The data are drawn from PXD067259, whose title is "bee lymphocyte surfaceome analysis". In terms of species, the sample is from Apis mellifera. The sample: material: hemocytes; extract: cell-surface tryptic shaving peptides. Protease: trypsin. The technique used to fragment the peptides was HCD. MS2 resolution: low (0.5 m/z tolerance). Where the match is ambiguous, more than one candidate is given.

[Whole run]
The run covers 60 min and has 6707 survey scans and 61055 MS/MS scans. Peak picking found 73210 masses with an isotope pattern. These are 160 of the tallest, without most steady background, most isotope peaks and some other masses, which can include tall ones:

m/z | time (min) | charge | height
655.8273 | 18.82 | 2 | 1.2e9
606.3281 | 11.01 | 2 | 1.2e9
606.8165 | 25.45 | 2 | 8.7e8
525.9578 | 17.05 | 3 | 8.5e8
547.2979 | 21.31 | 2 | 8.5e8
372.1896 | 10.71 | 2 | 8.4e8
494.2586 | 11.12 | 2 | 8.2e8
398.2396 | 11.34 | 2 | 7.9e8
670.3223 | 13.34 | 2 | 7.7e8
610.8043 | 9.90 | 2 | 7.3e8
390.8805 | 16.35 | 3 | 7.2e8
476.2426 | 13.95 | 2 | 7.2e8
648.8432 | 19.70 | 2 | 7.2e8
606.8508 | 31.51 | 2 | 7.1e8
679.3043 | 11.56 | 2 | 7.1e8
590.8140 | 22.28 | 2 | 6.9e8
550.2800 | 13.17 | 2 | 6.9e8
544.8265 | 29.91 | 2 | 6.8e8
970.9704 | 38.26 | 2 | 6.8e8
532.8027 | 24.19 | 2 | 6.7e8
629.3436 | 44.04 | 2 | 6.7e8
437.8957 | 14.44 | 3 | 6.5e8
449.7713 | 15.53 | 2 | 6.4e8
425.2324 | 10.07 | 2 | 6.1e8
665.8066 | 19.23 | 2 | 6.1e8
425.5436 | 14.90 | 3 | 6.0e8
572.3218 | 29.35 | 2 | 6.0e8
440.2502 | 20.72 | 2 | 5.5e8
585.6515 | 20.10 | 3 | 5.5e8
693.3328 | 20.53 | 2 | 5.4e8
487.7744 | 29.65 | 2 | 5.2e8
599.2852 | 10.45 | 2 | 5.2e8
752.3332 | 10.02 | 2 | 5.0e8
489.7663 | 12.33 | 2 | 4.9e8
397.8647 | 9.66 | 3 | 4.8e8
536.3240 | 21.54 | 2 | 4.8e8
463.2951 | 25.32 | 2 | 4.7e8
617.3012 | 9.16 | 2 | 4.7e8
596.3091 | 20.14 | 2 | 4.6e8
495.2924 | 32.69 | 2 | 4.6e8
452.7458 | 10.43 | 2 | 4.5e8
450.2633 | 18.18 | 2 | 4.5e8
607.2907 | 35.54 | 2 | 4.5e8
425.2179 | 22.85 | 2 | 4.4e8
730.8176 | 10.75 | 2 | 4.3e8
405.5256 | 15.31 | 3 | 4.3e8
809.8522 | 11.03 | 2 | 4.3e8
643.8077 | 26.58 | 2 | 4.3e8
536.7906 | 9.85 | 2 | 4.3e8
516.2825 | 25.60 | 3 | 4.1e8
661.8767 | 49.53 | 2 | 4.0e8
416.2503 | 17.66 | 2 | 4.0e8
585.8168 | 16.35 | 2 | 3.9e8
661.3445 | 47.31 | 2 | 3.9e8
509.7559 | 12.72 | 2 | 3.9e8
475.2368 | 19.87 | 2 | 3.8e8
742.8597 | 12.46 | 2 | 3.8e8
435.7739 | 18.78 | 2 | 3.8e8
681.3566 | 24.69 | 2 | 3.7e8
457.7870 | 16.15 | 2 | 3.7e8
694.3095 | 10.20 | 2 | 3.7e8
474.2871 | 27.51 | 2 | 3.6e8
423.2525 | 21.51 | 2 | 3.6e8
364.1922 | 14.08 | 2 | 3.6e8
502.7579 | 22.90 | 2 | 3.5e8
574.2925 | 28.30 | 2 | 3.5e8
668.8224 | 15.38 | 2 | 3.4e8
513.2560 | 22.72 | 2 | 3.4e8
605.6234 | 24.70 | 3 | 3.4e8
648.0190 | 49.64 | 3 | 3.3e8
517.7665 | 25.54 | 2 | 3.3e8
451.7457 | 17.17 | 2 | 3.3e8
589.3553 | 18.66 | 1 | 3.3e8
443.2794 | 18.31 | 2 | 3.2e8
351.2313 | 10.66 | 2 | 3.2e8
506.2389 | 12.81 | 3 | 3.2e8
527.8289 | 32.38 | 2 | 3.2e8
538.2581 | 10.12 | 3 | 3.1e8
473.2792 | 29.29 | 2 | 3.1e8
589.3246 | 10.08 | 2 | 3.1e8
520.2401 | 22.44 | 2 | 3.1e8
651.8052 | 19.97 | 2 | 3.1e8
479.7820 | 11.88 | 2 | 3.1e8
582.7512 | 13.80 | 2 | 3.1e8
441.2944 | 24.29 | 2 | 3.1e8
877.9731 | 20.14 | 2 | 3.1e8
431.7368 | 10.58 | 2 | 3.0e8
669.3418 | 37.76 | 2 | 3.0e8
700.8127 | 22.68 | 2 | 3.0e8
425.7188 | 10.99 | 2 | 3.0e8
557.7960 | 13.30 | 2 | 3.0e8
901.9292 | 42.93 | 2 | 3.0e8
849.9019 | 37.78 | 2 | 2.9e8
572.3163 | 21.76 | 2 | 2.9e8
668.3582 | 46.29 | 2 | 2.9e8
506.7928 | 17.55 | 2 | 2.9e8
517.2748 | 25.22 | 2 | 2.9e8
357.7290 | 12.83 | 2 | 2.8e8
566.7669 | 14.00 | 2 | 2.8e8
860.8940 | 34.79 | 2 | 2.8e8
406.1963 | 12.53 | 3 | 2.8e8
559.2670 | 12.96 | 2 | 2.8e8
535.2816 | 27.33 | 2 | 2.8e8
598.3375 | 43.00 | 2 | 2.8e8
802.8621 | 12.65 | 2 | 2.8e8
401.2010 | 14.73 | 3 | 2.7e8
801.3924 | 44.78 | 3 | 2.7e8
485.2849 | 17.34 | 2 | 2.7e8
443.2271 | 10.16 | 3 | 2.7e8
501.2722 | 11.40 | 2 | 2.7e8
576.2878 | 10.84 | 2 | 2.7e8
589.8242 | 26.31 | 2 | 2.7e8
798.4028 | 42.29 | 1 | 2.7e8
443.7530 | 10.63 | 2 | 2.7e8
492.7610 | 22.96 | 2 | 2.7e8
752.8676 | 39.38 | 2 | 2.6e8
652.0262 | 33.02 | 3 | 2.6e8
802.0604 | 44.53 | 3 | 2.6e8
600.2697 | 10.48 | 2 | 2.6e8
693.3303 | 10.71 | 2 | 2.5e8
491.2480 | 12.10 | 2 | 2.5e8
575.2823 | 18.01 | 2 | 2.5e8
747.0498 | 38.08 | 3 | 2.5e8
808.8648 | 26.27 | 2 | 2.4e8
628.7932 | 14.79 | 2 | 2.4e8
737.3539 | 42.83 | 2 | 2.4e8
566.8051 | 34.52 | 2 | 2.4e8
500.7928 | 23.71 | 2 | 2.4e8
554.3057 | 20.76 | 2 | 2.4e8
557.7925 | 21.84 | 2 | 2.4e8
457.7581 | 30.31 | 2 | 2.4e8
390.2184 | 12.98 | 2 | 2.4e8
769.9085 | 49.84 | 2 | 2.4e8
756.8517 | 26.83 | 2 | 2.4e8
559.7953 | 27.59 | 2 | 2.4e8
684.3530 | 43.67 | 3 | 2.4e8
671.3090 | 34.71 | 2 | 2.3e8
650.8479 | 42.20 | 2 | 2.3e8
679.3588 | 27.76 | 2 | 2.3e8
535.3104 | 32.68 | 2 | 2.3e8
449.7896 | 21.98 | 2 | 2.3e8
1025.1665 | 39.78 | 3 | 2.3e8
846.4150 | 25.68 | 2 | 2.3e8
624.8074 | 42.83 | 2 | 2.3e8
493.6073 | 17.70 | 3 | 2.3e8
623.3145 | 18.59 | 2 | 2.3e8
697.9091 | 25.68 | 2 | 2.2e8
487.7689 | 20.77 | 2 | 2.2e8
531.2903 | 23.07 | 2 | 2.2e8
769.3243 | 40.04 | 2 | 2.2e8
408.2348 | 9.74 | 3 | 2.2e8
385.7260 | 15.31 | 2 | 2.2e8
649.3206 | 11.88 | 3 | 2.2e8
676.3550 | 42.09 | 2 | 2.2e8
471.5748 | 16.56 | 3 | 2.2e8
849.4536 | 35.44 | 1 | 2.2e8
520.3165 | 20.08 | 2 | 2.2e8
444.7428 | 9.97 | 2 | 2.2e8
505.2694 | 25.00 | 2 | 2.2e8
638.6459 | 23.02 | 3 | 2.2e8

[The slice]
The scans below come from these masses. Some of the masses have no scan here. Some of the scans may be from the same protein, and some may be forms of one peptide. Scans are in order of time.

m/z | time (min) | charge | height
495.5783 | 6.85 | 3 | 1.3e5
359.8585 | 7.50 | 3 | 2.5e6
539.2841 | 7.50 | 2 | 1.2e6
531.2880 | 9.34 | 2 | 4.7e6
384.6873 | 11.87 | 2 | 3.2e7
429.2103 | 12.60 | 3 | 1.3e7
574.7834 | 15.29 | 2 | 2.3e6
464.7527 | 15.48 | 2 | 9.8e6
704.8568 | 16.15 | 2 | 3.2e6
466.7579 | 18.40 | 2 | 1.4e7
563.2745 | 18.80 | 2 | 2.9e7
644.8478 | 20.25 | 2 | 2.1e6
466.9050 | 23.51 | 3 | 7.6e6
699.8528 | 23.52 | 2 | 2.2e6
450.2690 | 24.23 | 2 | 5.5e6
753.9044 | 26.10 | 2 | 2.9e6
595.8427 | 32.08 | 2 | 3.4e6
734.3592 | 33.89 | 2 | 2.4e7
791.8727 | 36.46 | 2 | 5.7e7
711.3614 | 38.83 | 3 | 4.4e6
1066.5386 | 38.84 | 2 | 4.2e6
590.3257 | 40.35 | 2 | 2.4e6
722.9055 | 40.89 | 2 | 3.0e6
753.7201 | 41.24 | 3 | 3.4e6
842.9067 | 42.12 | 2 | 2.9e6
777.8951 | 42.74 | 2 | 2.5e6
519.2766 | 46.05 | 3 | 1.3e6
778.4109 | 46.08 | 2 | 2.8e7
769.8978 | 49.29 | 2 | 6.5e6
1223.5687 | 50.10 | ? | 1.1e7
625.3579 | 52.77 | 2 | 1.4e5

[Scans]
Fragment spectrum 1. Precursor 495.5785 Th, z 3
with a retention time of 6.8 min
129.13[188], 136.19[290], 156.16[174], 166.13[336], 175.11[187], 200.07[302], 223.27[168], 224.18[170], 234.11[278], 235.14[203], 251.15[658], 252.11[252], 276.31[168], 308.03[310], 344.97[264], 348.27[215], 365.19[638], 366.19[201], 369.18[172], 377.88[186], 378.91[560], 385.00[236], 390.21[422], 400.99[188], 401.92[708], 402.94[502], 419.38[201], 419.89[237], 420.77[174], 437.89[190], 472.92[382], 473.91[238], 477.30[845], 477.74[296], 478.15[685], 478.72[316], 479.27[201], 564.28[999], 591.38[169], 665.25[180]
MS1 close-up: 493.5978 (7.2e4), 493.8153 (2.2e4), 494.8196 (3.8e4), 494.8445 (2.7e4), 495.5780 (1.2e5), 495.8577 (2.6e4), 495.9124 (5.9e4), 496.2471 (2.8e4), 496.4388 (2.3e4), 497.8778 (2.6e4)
Labelled peaks: 175.11: y1 +R; 276.31: y2 +T; 390.21: y3 +N; 477.30: y4 +S; 564.28: y5 +S; 665.25: y6 +T; 251.15: b2 +LH; 365.19: b3 +N; 366.19: b3 M+1
Possible identities:
1. LHNINNNTSSNTR (prob. 99%)
Source protein: protein-tyrosine-phosphatase (411995, A0A7M7H410)

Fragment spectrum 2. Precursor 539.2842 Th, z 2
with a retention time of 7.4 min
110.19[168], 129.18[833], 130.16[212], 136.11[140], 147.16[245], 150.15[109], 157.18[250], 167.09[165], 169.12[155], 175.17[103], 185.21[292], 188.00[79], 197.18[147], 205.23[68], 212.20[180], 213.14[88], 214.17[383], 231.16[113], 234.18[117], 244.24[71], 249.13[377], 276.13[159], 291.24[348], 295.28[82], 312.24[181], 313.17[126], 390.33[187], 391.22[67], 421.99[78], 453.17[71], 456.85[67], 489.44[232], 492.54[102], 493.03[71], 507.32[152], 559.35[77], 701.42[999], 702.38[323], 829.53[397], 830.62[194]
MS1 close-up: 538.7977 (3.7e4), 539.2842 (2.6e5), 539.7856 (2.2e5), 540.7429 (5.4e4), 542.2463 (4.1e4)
Labelled peaks: 147.16: y1 +K; 234.18: y2 +S; 291.24: y3 +G; 390.33: y4 +V; 489.44: y5 +V; 701.42: y7 +PD; 829.53: y8 +K; 249.13: b2 +TM(+15.99); 295.28: b5^2+ +KPD; 129.18: y1-H2O; 231.16: b2-H2O; 391.22: y4 M+1; 702.38: y7 M+1; 830.62: y8 M+1
Possible identities:
1. TM(+15.99)KPDVVGSK (prob. 99%)
Source protein: thioredoxin-dependent peroxiredoxin (LOC409954, A0A7M7G8Z8)

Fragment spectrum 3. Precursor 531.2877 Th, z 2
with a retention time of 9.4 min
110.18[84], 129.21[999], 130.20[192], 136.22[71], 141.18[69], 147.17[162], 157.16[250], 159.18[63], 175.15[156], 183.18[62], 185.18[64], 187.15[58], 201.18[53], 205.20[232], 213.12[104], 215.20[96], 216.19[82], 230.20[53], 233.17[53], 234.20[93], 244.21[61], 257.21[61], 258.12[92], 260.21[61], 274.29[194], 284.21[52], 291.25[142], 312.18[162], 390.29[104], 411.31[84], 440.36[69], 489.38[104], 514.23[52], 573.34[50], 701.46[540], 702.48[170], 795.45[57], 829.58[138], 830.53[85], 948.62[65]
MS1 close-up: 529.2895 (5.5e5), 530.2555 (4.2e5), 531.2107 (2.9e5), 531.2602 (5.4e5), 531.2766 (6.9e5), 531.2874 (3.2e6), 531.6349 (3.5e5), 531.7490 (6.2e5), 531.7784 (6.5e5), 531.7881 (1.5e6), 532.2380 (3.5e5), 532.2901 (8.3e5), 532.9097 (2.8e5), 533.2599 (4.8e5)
Compared with scan 2, this peptide measures about 15.99 Da lighter. The peaks in common include that scan's y1, y2, y3, y4, y5, y7 and y8. Moved by the same mass: scan 2's b2 to 233.17.
Labelled peaks: 147.17: y1 +K; 234.20: y2 +S; 291.25: y3 +G; 390.29: y4 +V; 489.38: y5 +V; 701.46: y7 +PD; 829.58: y8 +K; 233.17: b2 +TM; 573.34: b5 +KPD; 129.21: y1-H2O; 274.29: y3-NH3; 215.20: b2-H2O; 440.36: b4-H2O; 205.20: a2; 702.48: y7 M+1; 830.53: y8 M+1
Possible identities:
1. TMKPDVVGSK (prob. 99%)
Source protein: thioredoxin-dependent peroxiredoxin (LOC409954, A0A7M7G8Z8)

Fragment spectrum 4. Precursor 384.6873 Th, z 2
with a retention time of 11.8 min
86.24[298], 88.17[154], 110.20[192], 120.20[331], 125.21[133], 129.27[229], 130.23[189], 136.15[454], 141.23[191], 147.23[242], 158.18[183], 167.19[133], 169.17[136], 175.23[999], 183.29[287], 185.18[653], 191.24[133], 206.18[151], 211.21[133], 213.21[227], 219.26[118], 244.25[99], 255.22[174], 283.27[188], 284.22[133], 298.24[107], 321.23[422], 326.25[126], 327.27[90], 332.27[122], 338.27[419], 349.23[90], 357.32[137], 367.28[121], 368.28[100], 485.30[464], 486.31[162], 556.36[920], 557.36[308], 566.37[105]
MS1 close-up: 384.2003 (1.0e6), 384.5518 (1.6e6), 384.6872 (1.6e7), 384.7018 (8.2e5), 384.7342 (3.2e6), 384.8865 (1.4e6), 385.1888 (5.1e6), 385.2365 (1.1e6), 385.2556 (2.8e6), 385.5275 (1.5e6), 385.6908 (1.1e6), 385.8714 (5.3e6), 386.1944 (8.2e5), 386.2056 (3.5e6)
Labelled peaks: nothing assigned
Possible identities: not identified

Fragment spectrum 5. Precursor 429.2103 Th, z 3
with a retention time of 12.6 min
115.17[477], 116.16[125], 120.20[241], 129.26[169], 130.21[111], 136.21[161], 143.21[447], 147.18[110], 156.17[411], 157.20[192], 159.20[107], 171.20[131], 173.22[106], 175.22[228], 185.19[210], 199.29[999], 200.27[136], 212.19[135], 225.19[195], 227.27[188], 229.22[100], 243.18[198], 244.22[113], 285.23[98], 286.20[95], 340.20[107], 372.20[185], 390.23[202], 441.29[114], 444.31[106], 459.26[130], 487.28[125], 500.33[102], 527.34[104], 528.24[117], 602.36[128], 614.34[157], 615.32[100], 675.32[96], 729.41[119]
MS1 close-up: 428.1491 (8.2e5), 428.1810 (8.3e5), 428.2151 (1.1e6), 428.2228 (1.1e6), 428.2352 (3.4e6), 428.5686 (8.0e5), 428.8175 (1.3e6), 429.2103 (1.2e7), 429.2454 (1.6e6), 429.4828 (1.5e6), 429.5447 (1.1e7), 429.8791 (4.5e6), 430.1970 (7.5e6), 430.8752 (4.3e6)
Labelled peaks: 156.17: y1 +H; 243.18: y2 +S; 390.23: y3 +F; 527.34: y4 +H; 614.34: y5 +S; 729.41: y6 +D; 459.26: y8^2+ +ST; 227.27: b2 +LI; 225.19: y2-H2O; 372.20: y3-H2O; 199.29: a2; 120.20: Imm-F
Possible identities:
1. LIAASTDSHFSH (prob. 99%)
Source protein: thioredoxin-dependent peroxiredoxin (LOC409954, A0A7M7G8Z8)

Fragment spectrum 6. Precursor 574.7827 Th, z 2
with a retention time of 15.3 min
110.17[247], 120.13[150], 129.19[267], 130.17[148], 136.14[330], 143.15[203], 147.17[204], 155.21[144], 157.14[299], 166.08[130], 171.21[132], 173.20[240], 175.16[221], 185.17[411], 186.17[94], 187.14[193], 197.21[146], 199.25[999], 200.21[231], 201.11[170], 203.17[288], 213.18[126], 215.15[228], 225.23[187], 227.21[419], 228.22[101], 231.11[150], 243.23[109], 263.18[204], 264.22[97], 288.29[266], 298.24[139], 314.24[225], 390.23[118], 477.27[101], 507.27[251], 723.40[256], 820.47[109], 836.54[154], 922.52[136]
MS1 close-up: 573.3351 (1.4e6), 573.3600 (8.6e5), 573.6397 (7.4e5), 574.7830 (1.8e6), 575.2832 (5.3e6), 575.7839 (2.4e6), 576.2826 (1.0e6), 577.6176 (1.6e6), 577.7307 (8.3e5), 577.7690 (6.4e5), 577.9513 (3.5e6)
Compared with scan 5, the neutral mass is about 137.06 Da lighter. Shared peaks include scan 5's b2. Moved by the same mass: scan 5's y4 to 390.23 (y3 here), y5 to 477.27 (y4 here).
Labelled peaks: 390.23: y3 +HFS; 477.27: y4 +S; 922.52: y9; 227.21: b2 +LI; 298.24: b3 +A; 199.25: a2; 110.17: Imm-H; 120.13: Imm-F
Possible identities:
1. LIAASTDSHFS (prob. 75%)
Source protein: thioredoxin-dependent peroxiredoxin (LOC409954, A0A7M7G8Z8), if the peptide is right

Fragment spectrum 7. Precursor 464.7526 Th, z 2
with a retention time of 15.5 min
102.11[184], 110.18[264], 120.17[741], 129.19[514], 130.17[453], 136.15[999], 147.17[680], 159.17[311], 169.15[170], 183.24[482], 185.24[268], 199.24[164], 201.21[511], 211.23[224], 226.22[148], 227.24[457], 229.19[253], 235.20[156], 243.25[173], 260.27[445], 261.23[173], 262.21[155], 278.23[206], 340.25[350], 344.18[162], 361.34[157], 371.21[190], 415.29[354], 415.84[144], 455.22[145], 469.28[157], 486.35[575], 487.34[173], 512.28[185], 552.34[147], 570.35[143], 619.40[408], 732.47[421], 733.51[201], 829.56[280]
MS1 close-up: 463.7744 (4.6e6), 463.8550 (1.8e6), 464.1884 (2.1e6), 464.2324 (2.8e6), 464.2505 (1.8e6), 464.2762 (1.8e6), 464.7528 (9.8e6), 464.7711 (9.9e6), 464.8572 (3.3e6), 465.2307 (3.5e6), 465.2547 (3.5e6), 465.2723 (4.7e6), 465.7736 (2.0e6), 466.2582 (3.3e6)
Labelled peaks: 147.17: y1 +K; 260.27: y2 +L; 486.35: y4 +PE; 829.56: y7 +EDV; 415.29: y7^2+; 229.19: b2 +VE; 344.18: b3 +D; 129.19: y1-H2O; 243.25: y2-NH3; 371.21: y3-H2O; 469.28: y4-NH3; 211.23: b2-H2O; 201.21: a2; 512.28: a5; 487.34: y4 M+1
Possible identities:
1. VEDVPELK (prob. 90%)
Source protein: NADH dehydrogenase [ubiquinone] 1 beta subcomplex subunit 3 (725797, A0A7M7LK88)

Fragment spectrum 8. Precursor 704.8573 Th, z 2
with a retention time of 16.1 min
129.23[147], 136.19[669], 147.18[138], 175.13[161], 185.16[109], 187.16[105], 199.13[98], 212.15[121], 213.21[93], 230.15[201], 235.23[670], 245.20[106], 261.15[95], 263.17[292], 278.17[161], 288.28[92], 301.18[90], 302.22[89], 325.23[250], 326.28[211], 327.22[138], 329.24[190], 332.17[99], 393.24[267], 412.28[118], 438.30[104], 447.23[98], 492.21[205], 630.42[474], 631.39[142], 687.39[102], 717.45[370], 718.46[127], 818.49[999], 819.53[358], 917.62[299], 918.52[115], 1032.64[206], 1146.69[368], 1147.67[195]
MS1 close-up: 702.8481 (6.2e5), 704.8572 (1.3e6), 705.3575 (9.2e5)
Labelled peaks: 175.13: y1 +R; 630.42: y6; 717.45: y7 +S; 818.49: y8 +T; 917.62: y9 +V; 1032.64: y10 +D; 1146.69: y11 +N; 263.17: b2 +VY; 492.21: b4 +ND; 1147.67: b11; 235.23: a2; 245.20: b2-H2O or y2-NH3; 136.19: Imm-Y; 631.39: y6 M+1; 718.46: y7 M+1; 819.53: y8 M+1; 918.52: y9 M+1
Possible identities:
1. VYNDVTSPGLTSR (prob. 99%)
Source protein: Uncharacterized protein LOC726354 (LOC726354, A0A7M7FYZ2)

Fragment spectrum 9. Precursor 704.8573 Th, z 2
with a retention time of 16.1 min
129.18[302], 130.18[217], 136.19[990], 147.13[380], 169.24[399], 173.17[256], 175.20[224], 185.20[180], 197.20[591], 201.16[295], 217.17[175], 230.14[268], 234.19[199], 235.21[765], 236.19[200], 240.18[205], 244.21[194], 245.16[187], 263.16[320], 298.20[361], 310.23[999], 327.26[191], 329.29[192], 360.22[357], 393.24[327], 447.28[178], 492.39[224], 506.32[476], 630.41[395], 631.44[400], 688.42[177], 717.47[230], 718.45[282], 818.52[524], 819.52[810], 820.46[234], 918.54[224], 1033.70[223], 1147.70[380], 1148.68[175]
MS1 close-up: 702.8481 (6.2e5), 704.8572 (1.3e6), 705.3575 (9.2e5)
The same precursor as scan 8 and at about the same time. Recurring here: scan 8's b2, b4, b11, y1, y6, y7 and y8.
Labelled peaks: 175.20: y1 +R; 630.41: y6; 717.47: y7 +S; 818.52: y8 +T; 263.16: b2 +VY; 492.39: b4 +ND; 1147.70: b11; 244.21: y2-H2O; 360.22: b3-NH3; 235.21: a2; 136.19: Imm-Y; 1148.68: b11 M+1
Possible identities:
1. VYNDVTSPGLTSR (prob. 99%)
Source protein: Uncharacterized protein LOC726354 (LOC726354, A0A7M7FYZ2)

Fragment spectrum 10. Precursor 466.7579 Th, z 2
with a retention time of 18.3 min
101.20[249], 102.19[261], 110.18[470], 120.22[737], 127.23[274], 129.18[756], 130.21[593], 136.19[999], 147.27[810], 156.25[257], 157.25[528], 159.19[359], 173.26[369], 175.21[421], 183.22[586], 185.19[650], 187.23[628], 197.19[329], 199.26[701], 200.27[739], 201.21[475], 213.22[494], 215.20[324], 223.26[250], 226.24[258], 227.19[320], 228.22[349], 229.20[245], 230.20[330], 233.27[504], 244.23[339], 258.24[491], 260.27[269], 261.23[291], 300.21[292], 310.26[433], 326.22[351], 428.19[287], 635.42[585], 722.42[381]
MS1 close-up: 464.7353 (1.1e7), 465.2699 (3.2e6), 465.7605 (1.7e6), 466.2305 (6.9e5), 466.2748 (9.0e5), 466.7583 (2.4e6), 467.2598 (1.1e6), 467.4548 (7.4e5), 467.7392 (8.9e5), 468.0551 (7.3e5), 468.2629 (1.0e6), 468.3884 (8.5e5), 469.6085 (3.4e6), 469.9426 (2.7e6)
Labelled peaks: 147.27: y1 +K; 310.26: y2 +Y; 635.42: y5 +PDI; 722.42: y6 +S; 129.18: y1-H2O; 183.22: a2; 136.19: Imm-Y
Possible identities:
1. IPSPDIYK (prob. 75%)
Source protein: NADH dehydrogenase [ubiquinone] 1 beta subcomplex subunit 3 (725797, A0A7M7LK88), if the peptide is right

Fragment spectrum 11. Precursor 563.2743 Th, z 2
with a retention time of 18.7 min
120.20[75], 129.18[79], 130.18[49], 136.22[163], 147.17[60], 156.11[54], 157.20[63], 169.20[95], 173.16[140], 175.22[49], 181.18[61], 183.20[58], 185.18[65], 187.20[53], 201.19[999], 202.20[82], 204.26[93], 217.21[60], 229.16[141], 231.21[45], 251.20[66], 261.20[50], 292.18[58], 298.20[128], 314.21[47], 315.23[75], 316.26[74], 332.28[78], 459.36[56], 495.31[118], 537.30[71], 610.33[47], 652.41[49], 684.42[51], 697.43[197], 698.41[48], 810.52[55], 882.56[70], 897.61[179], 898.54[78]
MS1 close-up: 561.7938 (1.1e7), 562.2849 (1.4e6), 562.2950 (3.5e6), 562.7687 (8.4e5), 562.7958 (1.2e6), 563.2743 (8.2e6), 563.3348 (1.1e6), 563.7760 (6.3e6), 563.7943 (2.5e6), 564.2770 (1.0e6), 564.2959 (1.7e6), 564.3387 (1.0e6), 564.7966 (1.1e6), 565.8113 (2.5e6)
Labelled peaks: 147.17: y1 +K; 204.26: y2 +G; 332.28: y3 +Q; 495.31: y4 +Y; 610.33: y5 +D; 697.43: y6 +S; 810.52: y7 +L; 897.61: y8 +S; 229.16: b2 +DI; 316.26: b3 +S; 129.18: y1-H2O; 187.20: y2-NH3; 314.21: y3-H2O; 315.23: y3-NH3; 298.20: b3-H2O; 201.19: a2; 136.22: Imm-Y; 698.41: y6 M+1; 898.54: y8 M+1
Possible identities:
1. DISLSDYQGK (prob. 99%)
Source protein: thioredoxin-dependent peroxiredoxin (LOC409954, A0A7M7G8Z8)

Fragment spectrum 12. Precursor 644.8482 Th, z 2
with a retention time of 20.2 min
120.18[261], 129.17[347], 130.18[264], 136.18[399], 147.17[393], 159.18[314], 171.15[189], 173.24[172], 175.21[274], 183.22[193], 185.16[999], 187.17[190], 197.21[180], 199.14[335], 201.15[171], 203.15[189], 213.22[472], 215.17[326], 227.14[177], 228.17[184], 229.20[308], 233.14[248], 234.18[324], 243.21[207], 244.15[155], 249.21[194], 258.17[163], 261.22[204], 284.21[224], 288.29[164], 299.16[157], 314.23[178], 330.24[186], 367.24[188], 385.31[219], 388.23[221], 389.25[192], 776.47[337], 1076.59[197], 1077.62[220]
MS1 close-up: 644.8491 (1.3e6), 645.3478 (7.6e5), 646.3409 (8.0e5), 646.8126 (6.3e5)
Labelled peaks: 147.17: y1 +K; 388.23: y4 +GAL; 776.47: y7 +PYQ; 1076.59: y10 +ADN; 213.22: b2 +VI; 284.21: b3 +A; 129.17: y1-H2O; 243.21: y2-NH3; 314.23: y3-NH3; 185.16: a2; 136.18: Imm-Y
Possible identities:
1. VIADNPYQGALK (prob. 90%)
Source protein: Uncharacterized protein LOC724498 (724498, A0A7M7GKJ9)

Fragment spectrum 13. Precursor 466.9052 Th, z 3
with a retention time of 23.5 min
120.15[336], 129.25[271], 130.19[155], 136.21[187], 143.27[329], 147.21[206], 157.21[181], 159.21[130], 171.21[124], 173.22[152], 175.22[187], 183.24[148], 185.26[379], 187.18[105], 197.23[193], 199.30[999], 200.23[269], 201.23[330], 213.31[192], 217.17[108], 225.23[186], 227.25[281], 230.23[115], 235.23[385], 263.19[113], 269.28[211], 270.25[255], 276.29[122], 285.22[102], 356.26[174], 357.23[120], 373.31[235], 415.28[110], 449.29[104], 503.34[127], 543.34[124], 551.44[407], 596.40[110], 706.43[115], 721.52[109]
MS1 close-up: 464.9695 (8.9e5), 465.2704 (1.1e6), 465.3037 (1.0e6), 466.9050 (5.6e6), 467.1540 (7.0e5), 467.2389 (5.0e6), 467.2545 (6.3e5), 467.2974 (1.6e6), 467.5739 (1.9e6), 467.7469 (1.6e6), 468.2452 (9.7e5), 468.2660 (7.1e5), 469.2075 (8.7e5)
Against scan 5, this peptide measures about 113.08 Da heavier. Shared peaks include scan 5's b2. Moved by the same mass: that scan's y1 to 269.28 (y2 here), y2 to 356.26 (y3 here), y3 to 503.34 (y4 here).
Labelled peaks: 269.28: y2 +HL; 356.26: y3 +S; 503.34: y4 +F; 551.44: y10^2+; 227.25: b2 +LI; 185.26: b4^2+ +AA; 199.30: a2; 270.25: a3 or b6-H2O^2+; 120.15: Imm-F
Possible identities:
1. LIAASTDSHFSHL (prob. 75%)
Source protein: thioredoxin-dependent peroxiredoxin (LOC409954, A0A7M7G8Z8), if the peptide is right

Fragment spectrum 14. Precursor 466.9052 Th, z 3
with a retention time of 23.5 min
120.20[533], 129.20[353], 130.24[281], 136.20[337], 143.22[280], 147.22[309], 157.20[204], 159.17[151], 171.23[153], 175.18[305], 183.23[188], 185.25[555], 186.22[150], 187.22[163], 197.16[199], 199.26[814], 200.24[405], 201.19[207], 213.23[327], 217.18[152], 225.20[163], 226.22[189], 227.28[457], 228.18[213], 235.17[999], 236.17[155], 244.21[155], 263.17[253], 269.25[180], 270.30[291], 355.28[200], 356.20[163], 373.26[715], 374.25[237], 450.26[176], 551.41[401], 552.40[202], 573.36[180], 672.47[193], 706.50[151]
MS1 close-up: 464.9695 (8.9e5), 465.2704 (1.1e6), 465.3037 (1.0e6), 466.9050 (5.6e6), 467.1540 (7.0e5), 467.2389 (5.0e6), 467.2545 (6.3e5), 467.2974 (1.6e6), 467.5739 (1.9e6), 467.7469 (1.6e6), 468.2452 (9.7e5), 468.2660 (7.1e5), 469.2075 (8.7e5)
Labelled peaks: 269.25: y2 +HL; 551.41: y10^2+; 227.28: b2 +LI; 672.47: b7; 355.28: y6-H2O^2+; 199.26: a2; 270.30: a3 or b6-H2O^2+; 120.20: Imm-F
Possible identities:
1. LIAASTDSHFSHL (prob. 60%)
Source protein: thioredoxin-dependent peroxiredoxin (LOC409954, A0A7M7G8Z8), if the peptide is right

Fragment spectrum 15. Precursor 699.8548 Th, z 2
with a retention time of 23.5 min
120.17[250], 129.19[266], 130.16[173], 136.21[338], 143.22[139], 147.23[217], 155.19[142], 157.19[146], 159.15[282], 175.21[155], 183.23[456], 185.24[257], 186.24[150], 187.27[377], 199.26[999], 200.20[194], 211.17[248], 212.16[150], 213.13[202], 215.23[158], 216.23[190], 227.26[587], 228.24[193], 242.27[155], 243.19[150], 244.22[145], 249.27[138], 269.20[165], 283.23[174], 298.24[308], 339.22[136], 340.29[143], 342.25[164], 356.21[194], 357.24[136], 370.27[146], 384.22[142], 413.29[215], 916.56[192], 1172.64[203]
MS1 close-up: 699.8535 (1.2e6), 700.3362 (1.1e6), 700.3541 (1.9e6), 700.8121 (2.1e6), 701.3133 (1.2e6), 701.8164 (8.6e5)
Labelled peaks: 269.20: y2 +HL; 356.21: y3 +S; 1172.64: y11; 227.26: b2 +LI; 298.24: b3 +A; 339.22: y3-NH3; 199.26: a2; 120.17: Imm-F
Possible identities:
1. LIAASTDSHFSHL (prob. 45%)
Source protein: thioredoxin-dependent peroxiredoxin (LOC409954, A0A7M7G8Z8), if the peptide is right

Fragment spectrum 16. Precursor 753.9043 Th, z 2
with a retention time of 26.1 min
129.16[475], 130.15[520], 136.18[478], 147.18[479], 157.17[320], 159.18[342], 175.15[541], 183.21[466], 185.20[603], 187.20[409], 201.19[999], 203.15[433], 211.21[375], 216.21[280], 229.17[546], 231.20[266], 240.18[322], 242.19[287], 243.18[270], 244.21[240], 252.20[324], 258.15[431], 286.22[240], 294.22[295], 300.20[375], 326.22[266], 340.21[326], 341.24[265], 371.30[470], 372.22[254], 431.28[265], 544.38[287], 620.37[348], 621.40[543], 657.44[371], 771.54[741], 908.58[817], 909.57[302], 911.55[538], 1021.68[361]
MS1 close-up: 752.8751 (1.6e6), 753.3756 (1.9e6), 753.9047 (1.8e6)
Labelled peaks: 175.15: y1 +R; 431.28: y3 +QQ; 544.38: y4 +L; 657.44: y5 +L; 771.54: y6 +N; 908.58: y7 +H; 1021.68: y8 +L; 229.17: b2 +EV; 157.17: y1-H2O; 286.22: y2-NH3; 211.21: b2-H2O; 340.21: b3-H2O; 201.19: a2; 909.57: y7 M+1
Possible identities:
1. EVEQLHNLLQQR (prob. 99%)
Source protein: Ran-binding protein 3 isoform X1 (LOC724785, A0A7M7FY12)

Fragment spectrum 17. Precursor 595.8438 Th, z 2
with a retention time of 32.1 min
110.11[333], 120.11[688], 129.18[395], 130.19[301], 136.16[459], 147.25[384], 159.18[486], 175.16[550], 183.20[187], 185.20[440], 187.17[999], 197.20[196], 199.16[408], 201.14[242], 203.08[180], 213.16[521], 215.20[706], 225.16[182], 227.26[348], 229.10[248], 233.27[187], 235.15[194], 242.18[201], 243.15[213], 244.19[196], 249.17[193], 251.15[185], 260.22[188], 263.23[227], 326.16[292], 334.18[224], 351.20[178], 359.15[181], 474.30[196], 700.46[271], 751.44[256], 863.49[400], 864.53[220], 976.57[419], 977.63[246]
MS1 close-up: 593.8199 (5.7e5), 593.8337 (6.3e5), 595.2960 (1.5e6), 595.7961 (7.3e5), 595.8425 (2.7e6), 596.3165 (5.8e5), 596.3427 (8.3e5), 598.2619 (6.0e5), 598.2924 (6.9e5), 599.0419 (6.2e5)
Labelled peaks: nothing assigned
Possible identities: unassigned

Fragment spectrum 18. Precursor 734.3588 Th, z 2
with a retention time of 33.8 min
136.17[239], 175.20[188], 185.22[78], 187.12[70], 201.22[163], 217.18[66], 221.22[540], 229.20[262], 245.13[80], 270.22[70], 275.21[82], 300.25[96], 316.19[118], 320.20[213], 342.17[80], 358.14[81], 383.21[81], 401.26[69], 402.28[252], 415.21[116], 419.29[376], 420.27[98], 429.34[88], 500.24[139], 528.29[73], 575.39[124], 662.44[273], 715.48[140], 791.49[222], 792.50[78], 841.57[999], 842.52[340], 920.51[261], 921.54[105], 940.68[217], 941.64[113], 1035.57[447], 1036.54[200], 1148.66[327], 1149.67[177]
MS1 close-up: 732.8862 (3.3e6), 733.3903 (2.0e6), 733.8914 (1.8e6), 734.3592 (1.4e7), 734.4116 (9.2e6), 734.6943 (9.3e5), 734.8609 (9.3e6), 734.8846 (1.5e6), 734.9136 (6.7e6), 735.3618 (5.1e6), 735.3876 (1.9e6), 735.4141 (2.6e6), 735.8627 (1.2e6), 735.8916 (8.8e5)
Labelled peaks: 175.20: y1 +R; 419.29: y3 +PF; 575.39: y5 +GV; 662.44: y6 +S; 791.49: y7 +E; 920.51: y8 +E; 1035.57: y9 +D; 1148.66: y10 +L; 221.22: b2 +YG; 320.20: b3 +V; 401.26: y3-H2O; 402.28: y3-NH3; 415.21: b4-H2O; 420.27: y3 M+1; 792.50: y7 M+1; 921.54: y8 M+1; 1036.54: y9 M+1; 1149.67: y10 M+1
Possible identities:
1. YGVLDEESGVPFR (prob. 99%)
Source protein: thioredoxin-dependent peroxiredoxin (LOC409954, A0A7M7G8Z8)

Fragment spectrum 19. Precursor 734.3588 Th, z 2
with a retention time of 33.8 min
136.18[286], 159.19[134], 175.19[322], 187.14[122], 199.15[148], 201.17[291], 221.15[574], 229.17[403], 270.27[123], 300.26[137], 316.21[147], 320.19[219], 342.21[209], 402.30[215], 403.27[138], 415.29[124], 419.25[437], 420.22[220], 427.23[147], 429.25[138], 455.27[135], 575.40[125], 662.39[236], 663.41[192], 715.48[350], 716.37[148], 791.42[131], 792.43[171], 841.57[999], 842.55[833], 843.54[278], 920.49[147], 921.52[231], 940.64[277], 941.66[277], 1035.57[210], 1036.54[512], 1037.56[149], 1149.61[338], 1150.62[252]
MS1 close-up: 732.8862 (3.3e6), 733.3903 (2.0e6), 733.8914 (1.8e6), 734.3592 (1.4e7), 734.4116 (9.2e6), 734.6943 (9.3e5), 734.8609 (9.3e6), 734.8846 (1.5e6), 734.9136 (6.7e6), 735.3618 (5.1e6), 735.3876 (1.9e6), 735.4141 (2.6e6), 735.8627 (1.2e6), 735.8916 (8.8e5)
Same precursor as scan 18 and at about the same time. Recurring here: that scan's b3, y1, y3, y5, y6, y7, y8 and y9.
Labelled peaks: 175.19: y1 +R; 419.25: y3 +PF; 575.40: y5 +GV; 662.39: y6 +S; 791.42: y7 +E; 920.49: y8 +E; 1035.57: y9 +D; 221.15: b2 +YG; 320.19: b3 +V; 402.30: y3-NH3; 415.29: b4-H2O
Possible identities:
1. YGVLDEESGVPFR (prob. 99%)
Source protein: thioredoxin-dependent peroxiredoxin (LOC409954, A0A7M7G8Z8)

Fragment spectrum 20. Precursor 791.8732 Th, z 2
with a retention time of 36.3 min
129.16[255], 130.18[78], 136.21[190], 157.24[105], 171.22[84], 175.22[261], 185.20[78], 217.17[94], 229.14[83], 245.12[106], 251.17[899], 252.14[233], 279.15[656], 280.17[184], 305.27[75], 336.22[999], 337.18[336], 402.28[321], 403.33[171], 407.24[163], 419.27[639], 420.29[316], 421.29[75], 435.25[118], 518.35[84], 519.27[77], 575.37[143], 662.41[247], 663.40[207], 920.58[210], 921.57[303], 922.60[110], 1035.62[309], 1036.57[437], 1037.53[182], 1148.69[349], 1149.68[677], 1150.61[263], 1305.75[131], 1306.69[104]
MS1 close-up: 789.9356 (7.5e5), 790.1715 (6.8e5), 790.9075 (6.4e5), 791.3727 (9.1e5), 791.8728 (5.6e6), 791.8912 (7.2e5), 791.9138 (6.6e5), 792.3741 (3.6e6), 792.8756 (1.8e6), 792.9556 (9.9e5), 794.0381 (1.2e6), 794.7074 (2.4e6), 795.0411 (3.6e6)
Compared with scan 18, this peptide measures about 115.03 Da heavier. The peaks in common include that scan's y1, y3, y5, y6, y8, y9 and y10. Moved by the same mass: that scan's b2 to 336.22 (b3 here), b3 to 435.25 (b4 here).
Labelled peaks: 175.22: y1 +R; 419.27: y3 +PF; 575.37: y5 +GV; 662.41: y6 +S; 920.58: y8 +EE; 1035.62: y9 +D; 1148.69: y10 +L; 279.15: b2 +DY; 336.22: b3 +G; 435.25: b4 +V; 663.40: b6 +LD; 921.57: b8 +EE; 157.24: y1-H2O; 305.27: y2-NH3; 402.28: y3-NH3; 251.17: a2; 407.24: a4; 518.35: y4 or y9^2+; 136.21: Imm-Y; 922.60: b8 M+1
Possible identities:
1. DYGVLDEESGVPFR (prob. 99%)
Source protein: thioredoxin-dependent peroxiredoxin (LOC409954, A0A7M7G8Z8)

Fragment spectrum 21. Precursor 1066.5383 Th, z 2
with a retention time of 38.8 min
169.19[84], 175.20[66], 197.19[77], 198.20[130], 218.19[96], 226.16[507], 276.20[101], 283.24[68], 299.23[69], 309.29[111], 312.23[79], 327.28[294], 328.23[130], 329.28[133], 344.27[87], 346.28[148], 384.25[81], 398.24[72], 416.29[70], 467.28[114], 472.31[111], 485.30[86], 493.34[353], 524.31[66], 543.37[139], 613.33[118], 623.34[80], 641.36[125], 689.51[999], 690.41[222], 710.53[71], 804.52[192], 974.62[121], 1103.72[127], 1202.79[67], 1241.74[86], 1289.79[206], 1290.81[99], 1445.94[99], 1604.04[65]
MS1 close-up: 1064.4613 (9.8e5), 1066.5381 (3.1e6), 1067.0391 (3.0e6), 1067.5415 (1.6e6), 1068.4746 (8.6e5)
Labelled peaks: 218.19: y2 +AK; 346.28: y3 +Q; 493.34: y4 +F; 689.51: y6 +PV; 804.52: y7 +D; 974.62: y9 +AV; 1103.72: y10 +E; 1202.79: y11 +V; 1289.79: y12 +S; 1445.94: y14 +GV; 1604.04: y16 +GT; 329.28: y3-NH3; 543.37: y10-H2O^2+; 283.24: b3-NH3; 175.20: a2; 690.41: y6 M+1; 1290.81: y12 M+1
Possible identities:
1. AMPQTGTGVSVEAVDPVFQAK (prob. 99%)
Source protein: 26S proteasome non-ATPase regulatory subunit 14 (410072, A0A7M7LPI8)

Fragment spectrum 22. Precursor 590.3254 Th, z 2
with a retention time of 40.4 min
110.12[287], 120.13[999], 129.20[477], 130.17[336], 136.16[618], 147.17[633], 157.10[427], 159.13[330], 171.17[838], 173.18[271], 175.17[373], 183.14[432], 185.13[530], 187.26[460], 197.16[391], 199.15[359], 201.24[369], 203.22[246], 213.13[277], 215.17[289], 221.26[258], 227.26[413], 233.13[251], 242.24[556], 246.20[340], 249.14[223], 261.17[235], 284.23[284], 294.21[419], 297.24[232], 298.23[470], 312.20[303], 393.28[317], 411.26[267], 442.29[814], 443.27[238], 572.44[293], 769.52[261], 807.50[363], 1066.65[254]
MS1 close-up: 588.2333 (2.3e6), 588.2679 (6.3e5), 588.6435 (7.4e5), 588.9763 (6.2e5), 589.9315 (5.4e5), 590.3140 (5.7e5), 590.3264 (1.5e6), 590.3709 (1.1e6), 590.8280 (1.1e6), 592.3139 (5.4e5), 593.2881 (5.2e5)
Labelled peaks: 147.17: y1 +K; 294.21: y2 +F; 393.28: y3 +V; 807.50: y7; 1066.65: y10 +GAM; 171.17: b2 +LG; 242.24: b3 +A; 129.20: y1-H2O; 769.52: b8-H2O; 120.13: Imm-F
Possible identities:
1. LGAMLDSVVFK (prob. 99%)
Source protein: 26S proteasome non-ATPase regulatory subunit 14 (410072, A0A7M7LPI8)

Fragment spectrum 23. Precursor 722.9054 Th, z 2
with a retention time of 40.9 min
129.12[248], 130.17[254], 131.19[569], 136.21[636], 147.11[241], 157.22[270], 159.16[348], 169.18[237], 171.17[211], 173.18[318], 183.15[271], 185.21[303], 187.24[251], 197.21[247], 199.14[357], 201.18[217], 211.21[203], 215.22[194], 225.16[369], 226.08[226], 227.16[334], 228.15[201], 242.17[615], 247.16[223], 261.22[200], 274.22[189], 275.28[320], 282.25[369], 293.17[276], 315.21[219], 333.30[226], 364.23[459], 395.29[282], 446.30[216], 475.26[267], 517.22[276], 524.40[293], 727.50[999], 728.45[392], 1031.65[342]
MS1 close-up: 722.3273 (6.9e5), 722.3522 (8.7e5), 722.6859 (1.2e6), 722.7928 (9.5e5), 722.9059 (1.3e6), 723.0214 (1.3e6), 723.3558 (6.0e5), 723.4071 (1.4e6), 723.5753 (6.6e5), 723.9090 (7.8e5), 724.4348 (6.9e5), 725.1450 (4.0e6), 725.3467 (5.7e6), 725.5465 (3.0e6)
Labelled peaks: 147.11: y1 +K; 333.30: y3 +EG; 446.30: y4 +L; 727.50: y7 +PLA; 364.23: y7^2+; 242.17: b2 +IQ; 129.12: y1-H2O; 130.17: y1-NH3; 187.24: y2-NH3; 315.21: y3-H2O; 225.16: b2-NH3; 517.22: y5 or b4-NH3; 136.21: Imm-Y; 728.45: y7 M+1
Possible identities:
1. IQYEAIPLALEGK (prob. 99%)
Source protein: RNA helicase (412190, A0A7M7TFB3)

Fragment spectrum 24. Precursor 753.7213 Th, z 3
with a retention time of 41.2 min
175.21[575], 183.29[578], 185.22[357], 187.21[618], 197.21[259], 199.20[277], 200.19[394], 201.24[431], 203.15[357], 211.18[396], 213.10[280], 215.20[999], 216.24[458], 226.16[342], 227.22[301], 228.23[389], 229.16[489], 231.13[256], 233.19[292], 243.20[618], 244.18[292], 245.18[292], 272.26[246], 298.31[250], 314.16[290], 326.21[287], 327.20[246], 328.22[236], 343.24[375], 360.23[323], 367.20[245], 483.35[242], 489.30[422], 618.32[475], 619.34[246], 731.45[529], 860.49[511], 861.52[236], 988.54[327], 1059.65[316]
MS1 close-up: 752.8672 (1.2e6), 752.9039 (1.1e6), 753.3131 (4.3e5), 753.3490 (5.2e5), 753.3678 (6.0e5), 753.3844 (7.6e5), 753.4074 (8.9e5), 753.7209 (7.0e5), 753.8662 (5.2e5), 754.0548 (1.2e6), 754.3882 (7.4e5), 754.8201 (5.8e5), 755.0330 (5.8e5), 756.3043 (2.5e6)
Labelled peaks: 175.21: y1 +R; 360.23: y3 +AN; 489.30: y4 +E; 245.18: y4^2+; 618.32: y5 +E; 731.45: y6 +L; 860.49: y7 +E; 988.54: y8 +Q; 1059.65: y9 +A; 203.15: b2 +TT; 272.26: b3-H2O or y2-NH3; 343.24: b7^2+ or y3-NH3; 619.34: y5 M+1; 861.52: y7 M+1
Possible identities:
1. TTSKPGLTLTEAAQELEEANR (prob. 99%)
Source protein: Ran-binding protein 3 isoform X1 (LOC724785, A0A7M7FY12)

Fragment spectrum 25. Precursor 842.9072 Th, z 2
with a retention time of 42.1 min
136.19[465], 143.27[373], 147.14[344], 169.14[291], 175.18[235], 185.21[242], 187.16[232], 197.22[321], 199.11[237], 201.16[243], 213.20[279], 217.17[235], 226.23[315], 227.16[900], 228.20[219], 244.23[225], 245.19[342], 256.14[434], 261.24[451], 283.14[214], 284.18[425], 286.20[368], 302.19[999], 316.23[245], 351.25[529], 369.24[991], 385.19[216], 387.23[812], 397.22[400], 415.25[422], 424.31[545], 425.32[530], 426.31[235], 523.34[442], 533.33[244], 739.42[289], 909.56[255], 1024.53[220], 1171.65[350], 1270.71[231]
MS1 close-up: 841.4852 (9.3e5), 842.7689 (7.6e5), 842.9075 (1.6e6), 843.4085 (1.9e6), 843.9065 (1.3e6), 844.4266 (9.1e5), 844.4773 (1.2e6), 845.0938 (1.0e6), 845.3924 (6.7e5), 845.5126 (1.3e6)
Labelled peaks: nothing assigned
Possible identities: unknown

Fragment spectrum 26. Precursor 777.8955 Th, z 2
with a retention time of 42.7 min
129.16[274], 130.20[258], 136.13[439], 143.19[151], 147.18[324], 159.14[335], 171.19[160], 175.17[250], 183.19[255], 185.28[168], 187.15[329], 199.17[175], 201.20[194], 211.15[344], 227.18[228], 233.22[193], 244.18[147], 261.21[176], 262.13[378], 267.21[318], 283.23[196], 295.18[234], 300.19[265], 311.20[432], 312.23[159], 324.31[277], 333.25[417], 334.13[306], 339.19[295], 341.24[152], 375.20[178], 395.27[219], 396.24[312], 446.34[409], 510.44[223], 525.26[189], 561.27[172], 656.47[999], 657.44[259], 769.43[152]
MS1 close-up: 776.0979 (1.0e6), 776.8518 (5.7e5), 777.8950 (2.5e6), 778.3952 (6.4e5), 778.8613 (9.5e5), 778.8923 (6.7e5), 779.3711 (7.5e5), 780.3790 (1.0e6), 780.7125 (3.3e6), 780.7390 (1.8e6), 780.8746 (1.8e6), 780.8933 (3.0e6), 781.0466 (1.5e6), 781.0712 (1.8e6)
Labelled peaks: 147.18: y1 +K; 262.13: y2 +D; 333.25: y3 +A; 446.34: y4 +L; 656.47: y6 +PL; 339.19: b4; 396.24: b5 +G; 525.26: b6 +E; 129.16: y1-H2O; 244.18: y2-H2O; 311.20: a4; 657.44: y6 M+1
Possible identities:
1. (-17.03)-QGGLGEM(+15.99)NIPLLADK (prob. 99%)
Source protein: thioredoxin-dependent peroxiredoxin (LOC409954, A0A7M7G8Z8)

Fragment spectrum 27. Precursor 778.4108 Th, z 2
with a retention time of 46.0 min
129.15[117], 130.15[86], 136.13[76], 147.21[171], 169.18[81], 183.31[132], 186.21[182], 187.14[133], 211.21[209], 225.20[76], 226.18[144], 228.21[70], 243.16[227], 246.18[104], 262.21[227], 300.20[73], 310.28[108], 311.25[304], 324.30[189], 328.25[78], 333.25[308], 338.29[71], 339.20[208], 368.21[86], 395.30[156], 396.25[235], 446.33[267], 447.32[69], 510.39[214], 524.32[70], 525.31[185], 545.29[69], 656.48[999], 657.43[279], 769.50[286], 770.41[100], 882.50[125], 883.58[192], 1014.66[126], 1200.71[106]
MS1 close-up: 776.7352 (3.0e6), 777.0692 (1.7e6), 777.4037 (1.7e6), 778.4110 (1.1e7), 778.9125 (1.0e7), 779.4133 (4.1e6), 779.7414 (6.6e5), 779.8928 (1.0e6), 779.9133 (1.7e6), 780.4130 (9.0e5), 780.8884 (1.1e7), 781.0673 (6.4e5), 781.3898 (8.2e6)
Compared with scan 26, this peptide measures about 1.03 Da heavier. Recurring here: that scan's y1, y2, y3, y4 and y6.
Labelled peaks: 147.21: y1 +K; 262.21: y2 +D; 333.25: y3 +A; 446.33: y4 +L; 656.48: y6 +PL; 883.58: y8 +NI; 1014.66: y9 +M; 1200.71: y11 +GE; 186.21: b2 +QG; 243.16: b3 +G; 129.15: y1-H2O; 169.18: b2-NH3; 225.20: b3-H2O; 226.18: b3-NH3; 338.29: b4-H2O; 339.20: b4-NH3; 395.30: b5-H2O; 396.25: b5-NH3; 524.32: b6-H2O; 525.31: b6-NH3; 882.50: b9-H2O; 328.25: a4; 447.32: y4 M+1
Possible identities:
1. QGGLGEMNIPLLADK (prob. 99%)
Source protein: thioredoxin-dependent peroxiredoxin (LOC409954, A0A7M7G8Z8)

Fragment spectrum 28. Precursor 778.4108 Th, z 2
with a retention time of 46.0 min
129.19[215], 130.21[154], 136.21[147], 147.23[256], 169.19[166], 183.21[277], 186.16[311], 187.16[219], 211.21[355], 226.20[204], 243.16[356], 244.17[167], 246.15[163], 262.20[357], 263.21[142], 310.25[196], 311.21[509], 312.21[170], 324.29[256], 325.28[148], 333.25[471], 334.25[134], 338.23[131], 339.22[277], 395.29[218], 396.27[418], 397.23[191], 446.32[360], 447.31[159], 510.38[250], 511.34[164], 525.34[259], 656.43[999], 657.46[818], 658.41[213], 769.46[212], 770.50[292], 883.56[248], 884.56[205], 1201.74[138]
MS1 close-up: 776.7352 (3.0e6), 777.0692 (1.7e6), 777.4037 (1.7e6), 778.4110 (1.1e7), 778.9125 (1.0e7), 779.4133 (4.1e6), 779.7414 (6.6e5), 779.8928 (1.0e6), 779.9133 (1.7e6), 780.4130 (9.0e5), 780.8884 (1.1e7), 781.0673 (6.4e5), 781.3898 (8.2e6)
The same precursor as scan 27 and at about the same time. Shared peaks include that scan's b2, b3, y1, y2, y3, y4, y6 and y8.
Labelled peaks: 147.23: y1 +K; 262.20: y2 +D; 333.25: y3 +A; 446.32: y4 +L; 656.43: y6 +PL; 883.56: y8 +NI; 186.16: b2 +QG; 243.16: b3 +G; 129.19: y1-H2O; 169.19: b2-NH3; 226.20: b3-NH3; 338.23: b4-H2O; 339.22: b4-NH3; 395.29: b5-H2O; 396.27: b5-NH3; 525.34: b6-NH3
Possible identities:
1. QGGLGEMNIPLLADK (prob. 99%)
Source protein: thioredoxin-dependent peroxiredoxin (LOC409954, A0A7M7G8Z8)

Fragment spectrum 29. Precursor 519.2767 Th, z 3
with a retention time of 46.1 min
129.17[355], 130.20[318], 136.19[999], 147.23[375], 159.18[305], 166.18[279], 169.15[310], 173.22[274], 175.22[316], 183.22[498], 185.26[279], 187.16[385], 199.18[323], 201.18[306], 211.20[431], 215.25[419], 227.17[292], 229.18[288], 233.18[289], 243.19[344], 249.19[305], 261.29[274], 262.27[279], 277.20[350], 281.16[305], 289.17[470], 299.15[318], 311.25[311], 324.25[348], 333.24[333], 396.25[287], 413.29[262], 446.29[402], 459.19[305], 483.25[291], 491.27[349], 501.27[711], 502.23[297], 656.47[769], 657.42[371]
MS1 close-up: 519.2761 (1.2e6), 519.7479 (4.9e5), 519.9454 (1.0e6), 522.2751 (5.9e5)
The same neutral mass as scan 27, at another charge and at about the same time. The peaks in common include scan 27's b3, y1, y2, y3, y4 and y6.
Labelled peaks: 147.23: y1 +K; 262.27: y2 +D; 333.24: y3 +A; 446.29: y4 +L; 656.47: y6 +PL; 243.19: b3 +QGG; 413.29: b5 +LG; 129.17: y1-H2O; 396.25: b5-NH3; 215.25: a3
Possible identities:
1. QGGLGEMNIPLLADK (prob. 99%)
Source protein: thioredoxin-dependent peroxiredoxin (LOC409954, A0A7M7G8Z8)

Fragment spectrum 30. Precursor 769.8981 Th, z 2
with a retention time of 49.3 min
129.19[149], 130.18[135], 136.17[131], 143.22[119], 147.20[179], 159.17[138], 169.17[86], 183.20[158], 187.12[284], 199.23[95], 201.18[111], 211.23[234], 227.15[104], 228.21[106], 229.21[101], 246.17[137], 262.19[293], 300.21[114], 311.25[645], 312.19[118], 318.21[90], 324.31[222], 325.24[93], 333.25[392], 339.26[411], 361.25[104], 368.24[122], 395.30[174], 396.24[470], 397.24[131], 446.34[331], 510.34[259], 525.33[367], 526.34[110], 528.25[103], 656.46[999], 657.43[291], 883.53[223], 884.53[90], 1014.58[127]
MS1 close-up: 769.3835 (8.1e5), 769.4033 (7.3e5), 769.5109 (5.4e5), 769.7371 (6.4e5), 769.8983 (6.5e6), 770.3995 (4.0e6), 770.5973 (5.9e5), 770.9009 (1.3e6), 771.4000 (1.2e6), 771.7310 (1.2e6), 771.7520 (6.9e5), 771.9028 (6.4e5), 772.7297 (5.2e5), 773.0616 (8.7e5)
Relative to scan 26, this peptide measures about 15.99 Da lighter. The peaks in common include that scan's b4, b5, b6, y1, y2, y3, y4 and y6.
Labelled peaks: 147.20: y1 +K; 262.19: y2 +D; 333.25: y3 +A; 446.34: y4 +L; 656.46: y6 +PL; 1014.58: y9 +MNI; 169.17: b2 +(-17.03)-QG; 339.26: b4 +GL; 396.24: b5 +G; 525.33: b6 +E; 129.19: y1-H2O; 311.25: a4; 368.24: a5; 883.53: y8 or b9; 397.24: b5 M+1; 526.34: b6 M+1; 657.43: y6 M+1
Possible identities:
1. (-17.03)-QGGLGEMNIPLLADK (prob. 99%)
Source protein: thioredoxin-dependent peroxiredoxin (LOC409954, A0A7M7G8Z8)

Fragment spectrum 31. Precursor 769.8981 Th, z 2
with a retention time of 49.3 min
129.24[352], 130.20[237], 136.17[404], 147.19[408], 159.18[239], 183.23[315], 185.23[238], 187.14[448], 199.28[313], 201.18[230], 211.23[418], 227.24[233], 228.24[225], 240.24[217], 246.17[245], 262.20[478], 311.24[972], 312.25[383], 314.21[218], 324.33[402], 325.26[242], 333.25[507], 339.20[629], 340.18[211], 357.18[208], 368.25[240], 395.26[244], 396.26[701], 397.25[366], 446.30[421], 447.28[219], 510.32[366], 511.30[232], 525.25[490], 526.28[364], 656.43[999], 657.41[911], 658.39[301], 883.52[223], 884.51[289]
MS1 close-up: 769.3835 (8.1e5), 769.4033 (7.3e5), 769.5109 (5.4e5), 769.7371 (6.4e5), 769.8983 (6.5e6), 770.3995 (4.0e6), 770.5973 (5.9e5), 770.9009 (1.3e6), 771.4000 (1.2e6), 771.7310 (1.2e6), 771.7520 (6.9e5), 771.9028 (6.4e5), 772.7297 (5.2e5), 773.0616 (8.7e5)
The same precursor as scan 30 and at about the same time. The peaks in common include that scan's b4, b5, b6, y1, y2, y3, y4 and y6.
Labelled peaks: 147.19: y1 +K; 262.20: y2 +D; 333.25: y3 +A; 446.30: y4 +L; 656.43: y6 +PL; 339.20: b4; 396.26: b5 +G; 525.25: b6 +E; 129.24: y1-H2O; 311.24: a4; 368.25: a5; 883.52: y8 or b9
Possible identities:
1. (-17.03)-QGGLGEMNIPLLADK (prob. 99%)
Source protein: thioredoxin-dependent peroxiredoxin (LOC409954, A0A7M7G8Z8)

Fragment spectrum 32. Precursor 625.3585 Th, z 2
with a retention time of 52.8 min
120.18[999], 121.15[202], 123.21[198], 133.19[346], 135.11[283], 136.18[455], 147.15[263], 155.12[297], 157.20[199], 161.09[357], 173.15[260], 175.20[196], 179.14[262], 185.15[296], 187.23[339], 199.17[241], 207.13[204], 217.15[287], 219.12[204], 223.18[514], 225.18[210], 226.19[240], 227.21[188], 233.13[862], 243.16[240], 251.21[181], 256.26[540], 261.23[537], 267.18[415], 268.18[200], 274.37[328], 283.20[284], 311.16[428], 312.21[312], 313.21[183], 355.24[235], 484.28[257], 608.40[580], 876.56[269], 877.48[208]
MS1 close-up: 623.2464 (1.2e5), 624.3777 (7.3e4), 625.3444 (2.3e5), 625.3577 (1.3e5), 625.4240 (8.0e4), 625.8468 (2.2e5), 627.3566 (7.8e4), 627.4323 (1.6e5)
Labelled peaks: nothing assigned
Possible identities: not identified

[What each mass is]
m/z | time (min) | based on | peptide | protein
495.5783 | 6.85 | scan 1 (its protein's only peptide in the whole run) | LHNINNNTSSNTR | protein-tyrosine-phosphatase (A0A7M7H410) (rests on one peptide)
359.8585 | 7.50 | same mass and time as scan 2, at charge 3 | TM(+15.99)KPDVVGSK | thioredoxin-dependent peroxiredoxin (A0A7M7G8Z8)
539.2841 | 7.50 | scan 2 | TM(+15.99)KPDVVGSK | thioredoxin-dependent peroxiredoxin (A0A7M7G8Z8)
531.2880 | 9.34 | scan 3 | TMKPDVVGSK | thioredoxin-dependent peroxiredoxin (A0A7M7G8Z8)
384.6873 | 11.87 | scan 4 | unassigned | -
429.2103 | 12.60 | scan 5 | LIAASTDSHFSH | thioredoxin-dependent peroxiredoxin (A0A7M7G8Z8)
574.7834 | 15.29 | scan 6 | LIAASTDSHFS (uncertain) | thioredoxin-dependent peroxiredoxin (A0A7M7G8Z8), if the peptide is right
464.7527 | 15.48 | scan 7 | VEDVPELK | NADH dehydrogenase [ubiquinone] 1 beta subcomplex subunit 3 (A0A7M7LK88)
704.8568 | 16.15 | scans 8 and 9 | VYNDVTSPGLTSR | Uncharacterized protein LOC726354 (A0A7M7FYZ2)
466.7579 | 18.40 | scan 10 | IPSPDIYK (uncertain) | NADH dehydrogenase [ubiquinone] 1 beta subcomplex subunit 3 (A0A7M7LK88), if the peptide is right
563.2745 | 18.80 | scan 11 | DISLSDYQGK | thioredoxin-dependent peroxiredoxin (A0A7M7G8Z8)
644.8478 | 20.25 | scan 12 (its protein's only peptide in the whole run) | VIADNPYQGALK | Uncharacterized protein LOC724498 (A0A7M7GKJ9) (rests on one peptide)
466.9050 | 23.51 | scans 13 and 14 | LIAASTDSHFSHL (uncertain) | thioredoxin-dependent peroxiredoxin (A0A7M7G8Z8), if the peptide is right
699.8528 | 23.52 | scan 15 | LIAASTDSHFSHL (only a guess) | thioredoxin-dependent peroxiredoxin (A0A7M7G8Z8), if the peptide is right
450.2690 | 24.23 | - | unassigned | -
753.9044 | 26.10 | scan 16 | EVEQLHNLLQQR | Ran-binding protein 3 isoform X1 (A0A7M7FY12)
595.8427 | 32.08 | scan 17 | unassigned | -
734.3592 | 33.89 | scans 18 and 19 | YGVLDEESGVPFR | thioredoxin-dependent peroxiredoxin (A0A7M7G8Z8)
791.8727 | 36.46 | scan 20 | DYGVLDEESGVPFR | thioredoxin-dependent peroxiredoxin (A0A7M7G8Z8)
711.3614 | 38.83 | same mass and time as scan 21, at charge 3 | AMPQTGTGVSVEAVDPVFQAK | 26S proteasome non-ATPase regulatory subunit 14 (A0A7M7LPI8)
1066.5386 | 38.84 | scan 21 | AMPQTGTGVSVEAVDPVFQAK | 26S proteasome non-ATPase regulatory subunit 14 (A0A7M7LPI8)
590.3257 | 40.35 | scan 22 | LGAMLDSVVFK | 26S proteasome non-ATPase regulatory subunit 14 (A0A7M7LPI8)
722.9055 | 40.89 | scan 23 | IQYEAIPLALEGK | RNA helicase (A0A7M7TFB3)
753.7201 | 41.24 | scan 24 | TTSKPGLTLTEAAQELEEANR | Ran-binding protein 3 isoform X1 (A0A7M7FY12)
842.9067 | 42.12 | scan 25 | unassigned | -
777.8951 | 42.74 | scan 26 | (-17.03)-QGGLGEM(+15.99)NIPLLADK | thioredoxin-dependent peroxiredoxin (A0A7M7G8Z8)
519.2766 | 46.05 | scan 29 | QGGLGEMNIPLLADK | thioredoxin-dependent peroxiredoxin (A0A7M7G8Z8)
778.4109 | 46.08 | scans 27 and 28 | QGGLGEMNIPLLADK | thioredoxin-dependent peroxiredoxin (A0A7M7G8Z8)
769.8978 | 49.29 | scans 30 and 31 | (-17.03)-QGGLGEMNIPLLADK | thioredoxin-dependent peroxiredoxin (A0A7M7G8Z8)
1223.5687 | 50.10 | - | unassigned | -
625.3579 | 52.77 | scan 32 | unassigned | -

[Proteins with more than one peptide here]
- Scans 2, 3, 5, 11, 18, 19, 20, 26, 27, 28, 29, 30 and 31: 6 peptides of thioredoxin-dependent peroxiredoxin (LOC409954, A0A7M7G8Z8). These scans cover residues 24-33, 69-80, 90-104, 111-124 and 179-188 of its 194 residues. Scans 6, 13, 14 and 15 may belong here too.
- Scans 16 and 24: 2 peptides of Ran-binding protein 3 isoform X1 (LOC724785, A0A7M7FY12). These scans cover residues 268-288 and 397-408 of its 424 residues.
- Scans 21 and 22: 2 peptides of 26S proteasome non-ATPase regulatory subunit 14 (410072, A0A7M7LPI8). These scans cover residues 75-95 and 301-311 of its 311 residues.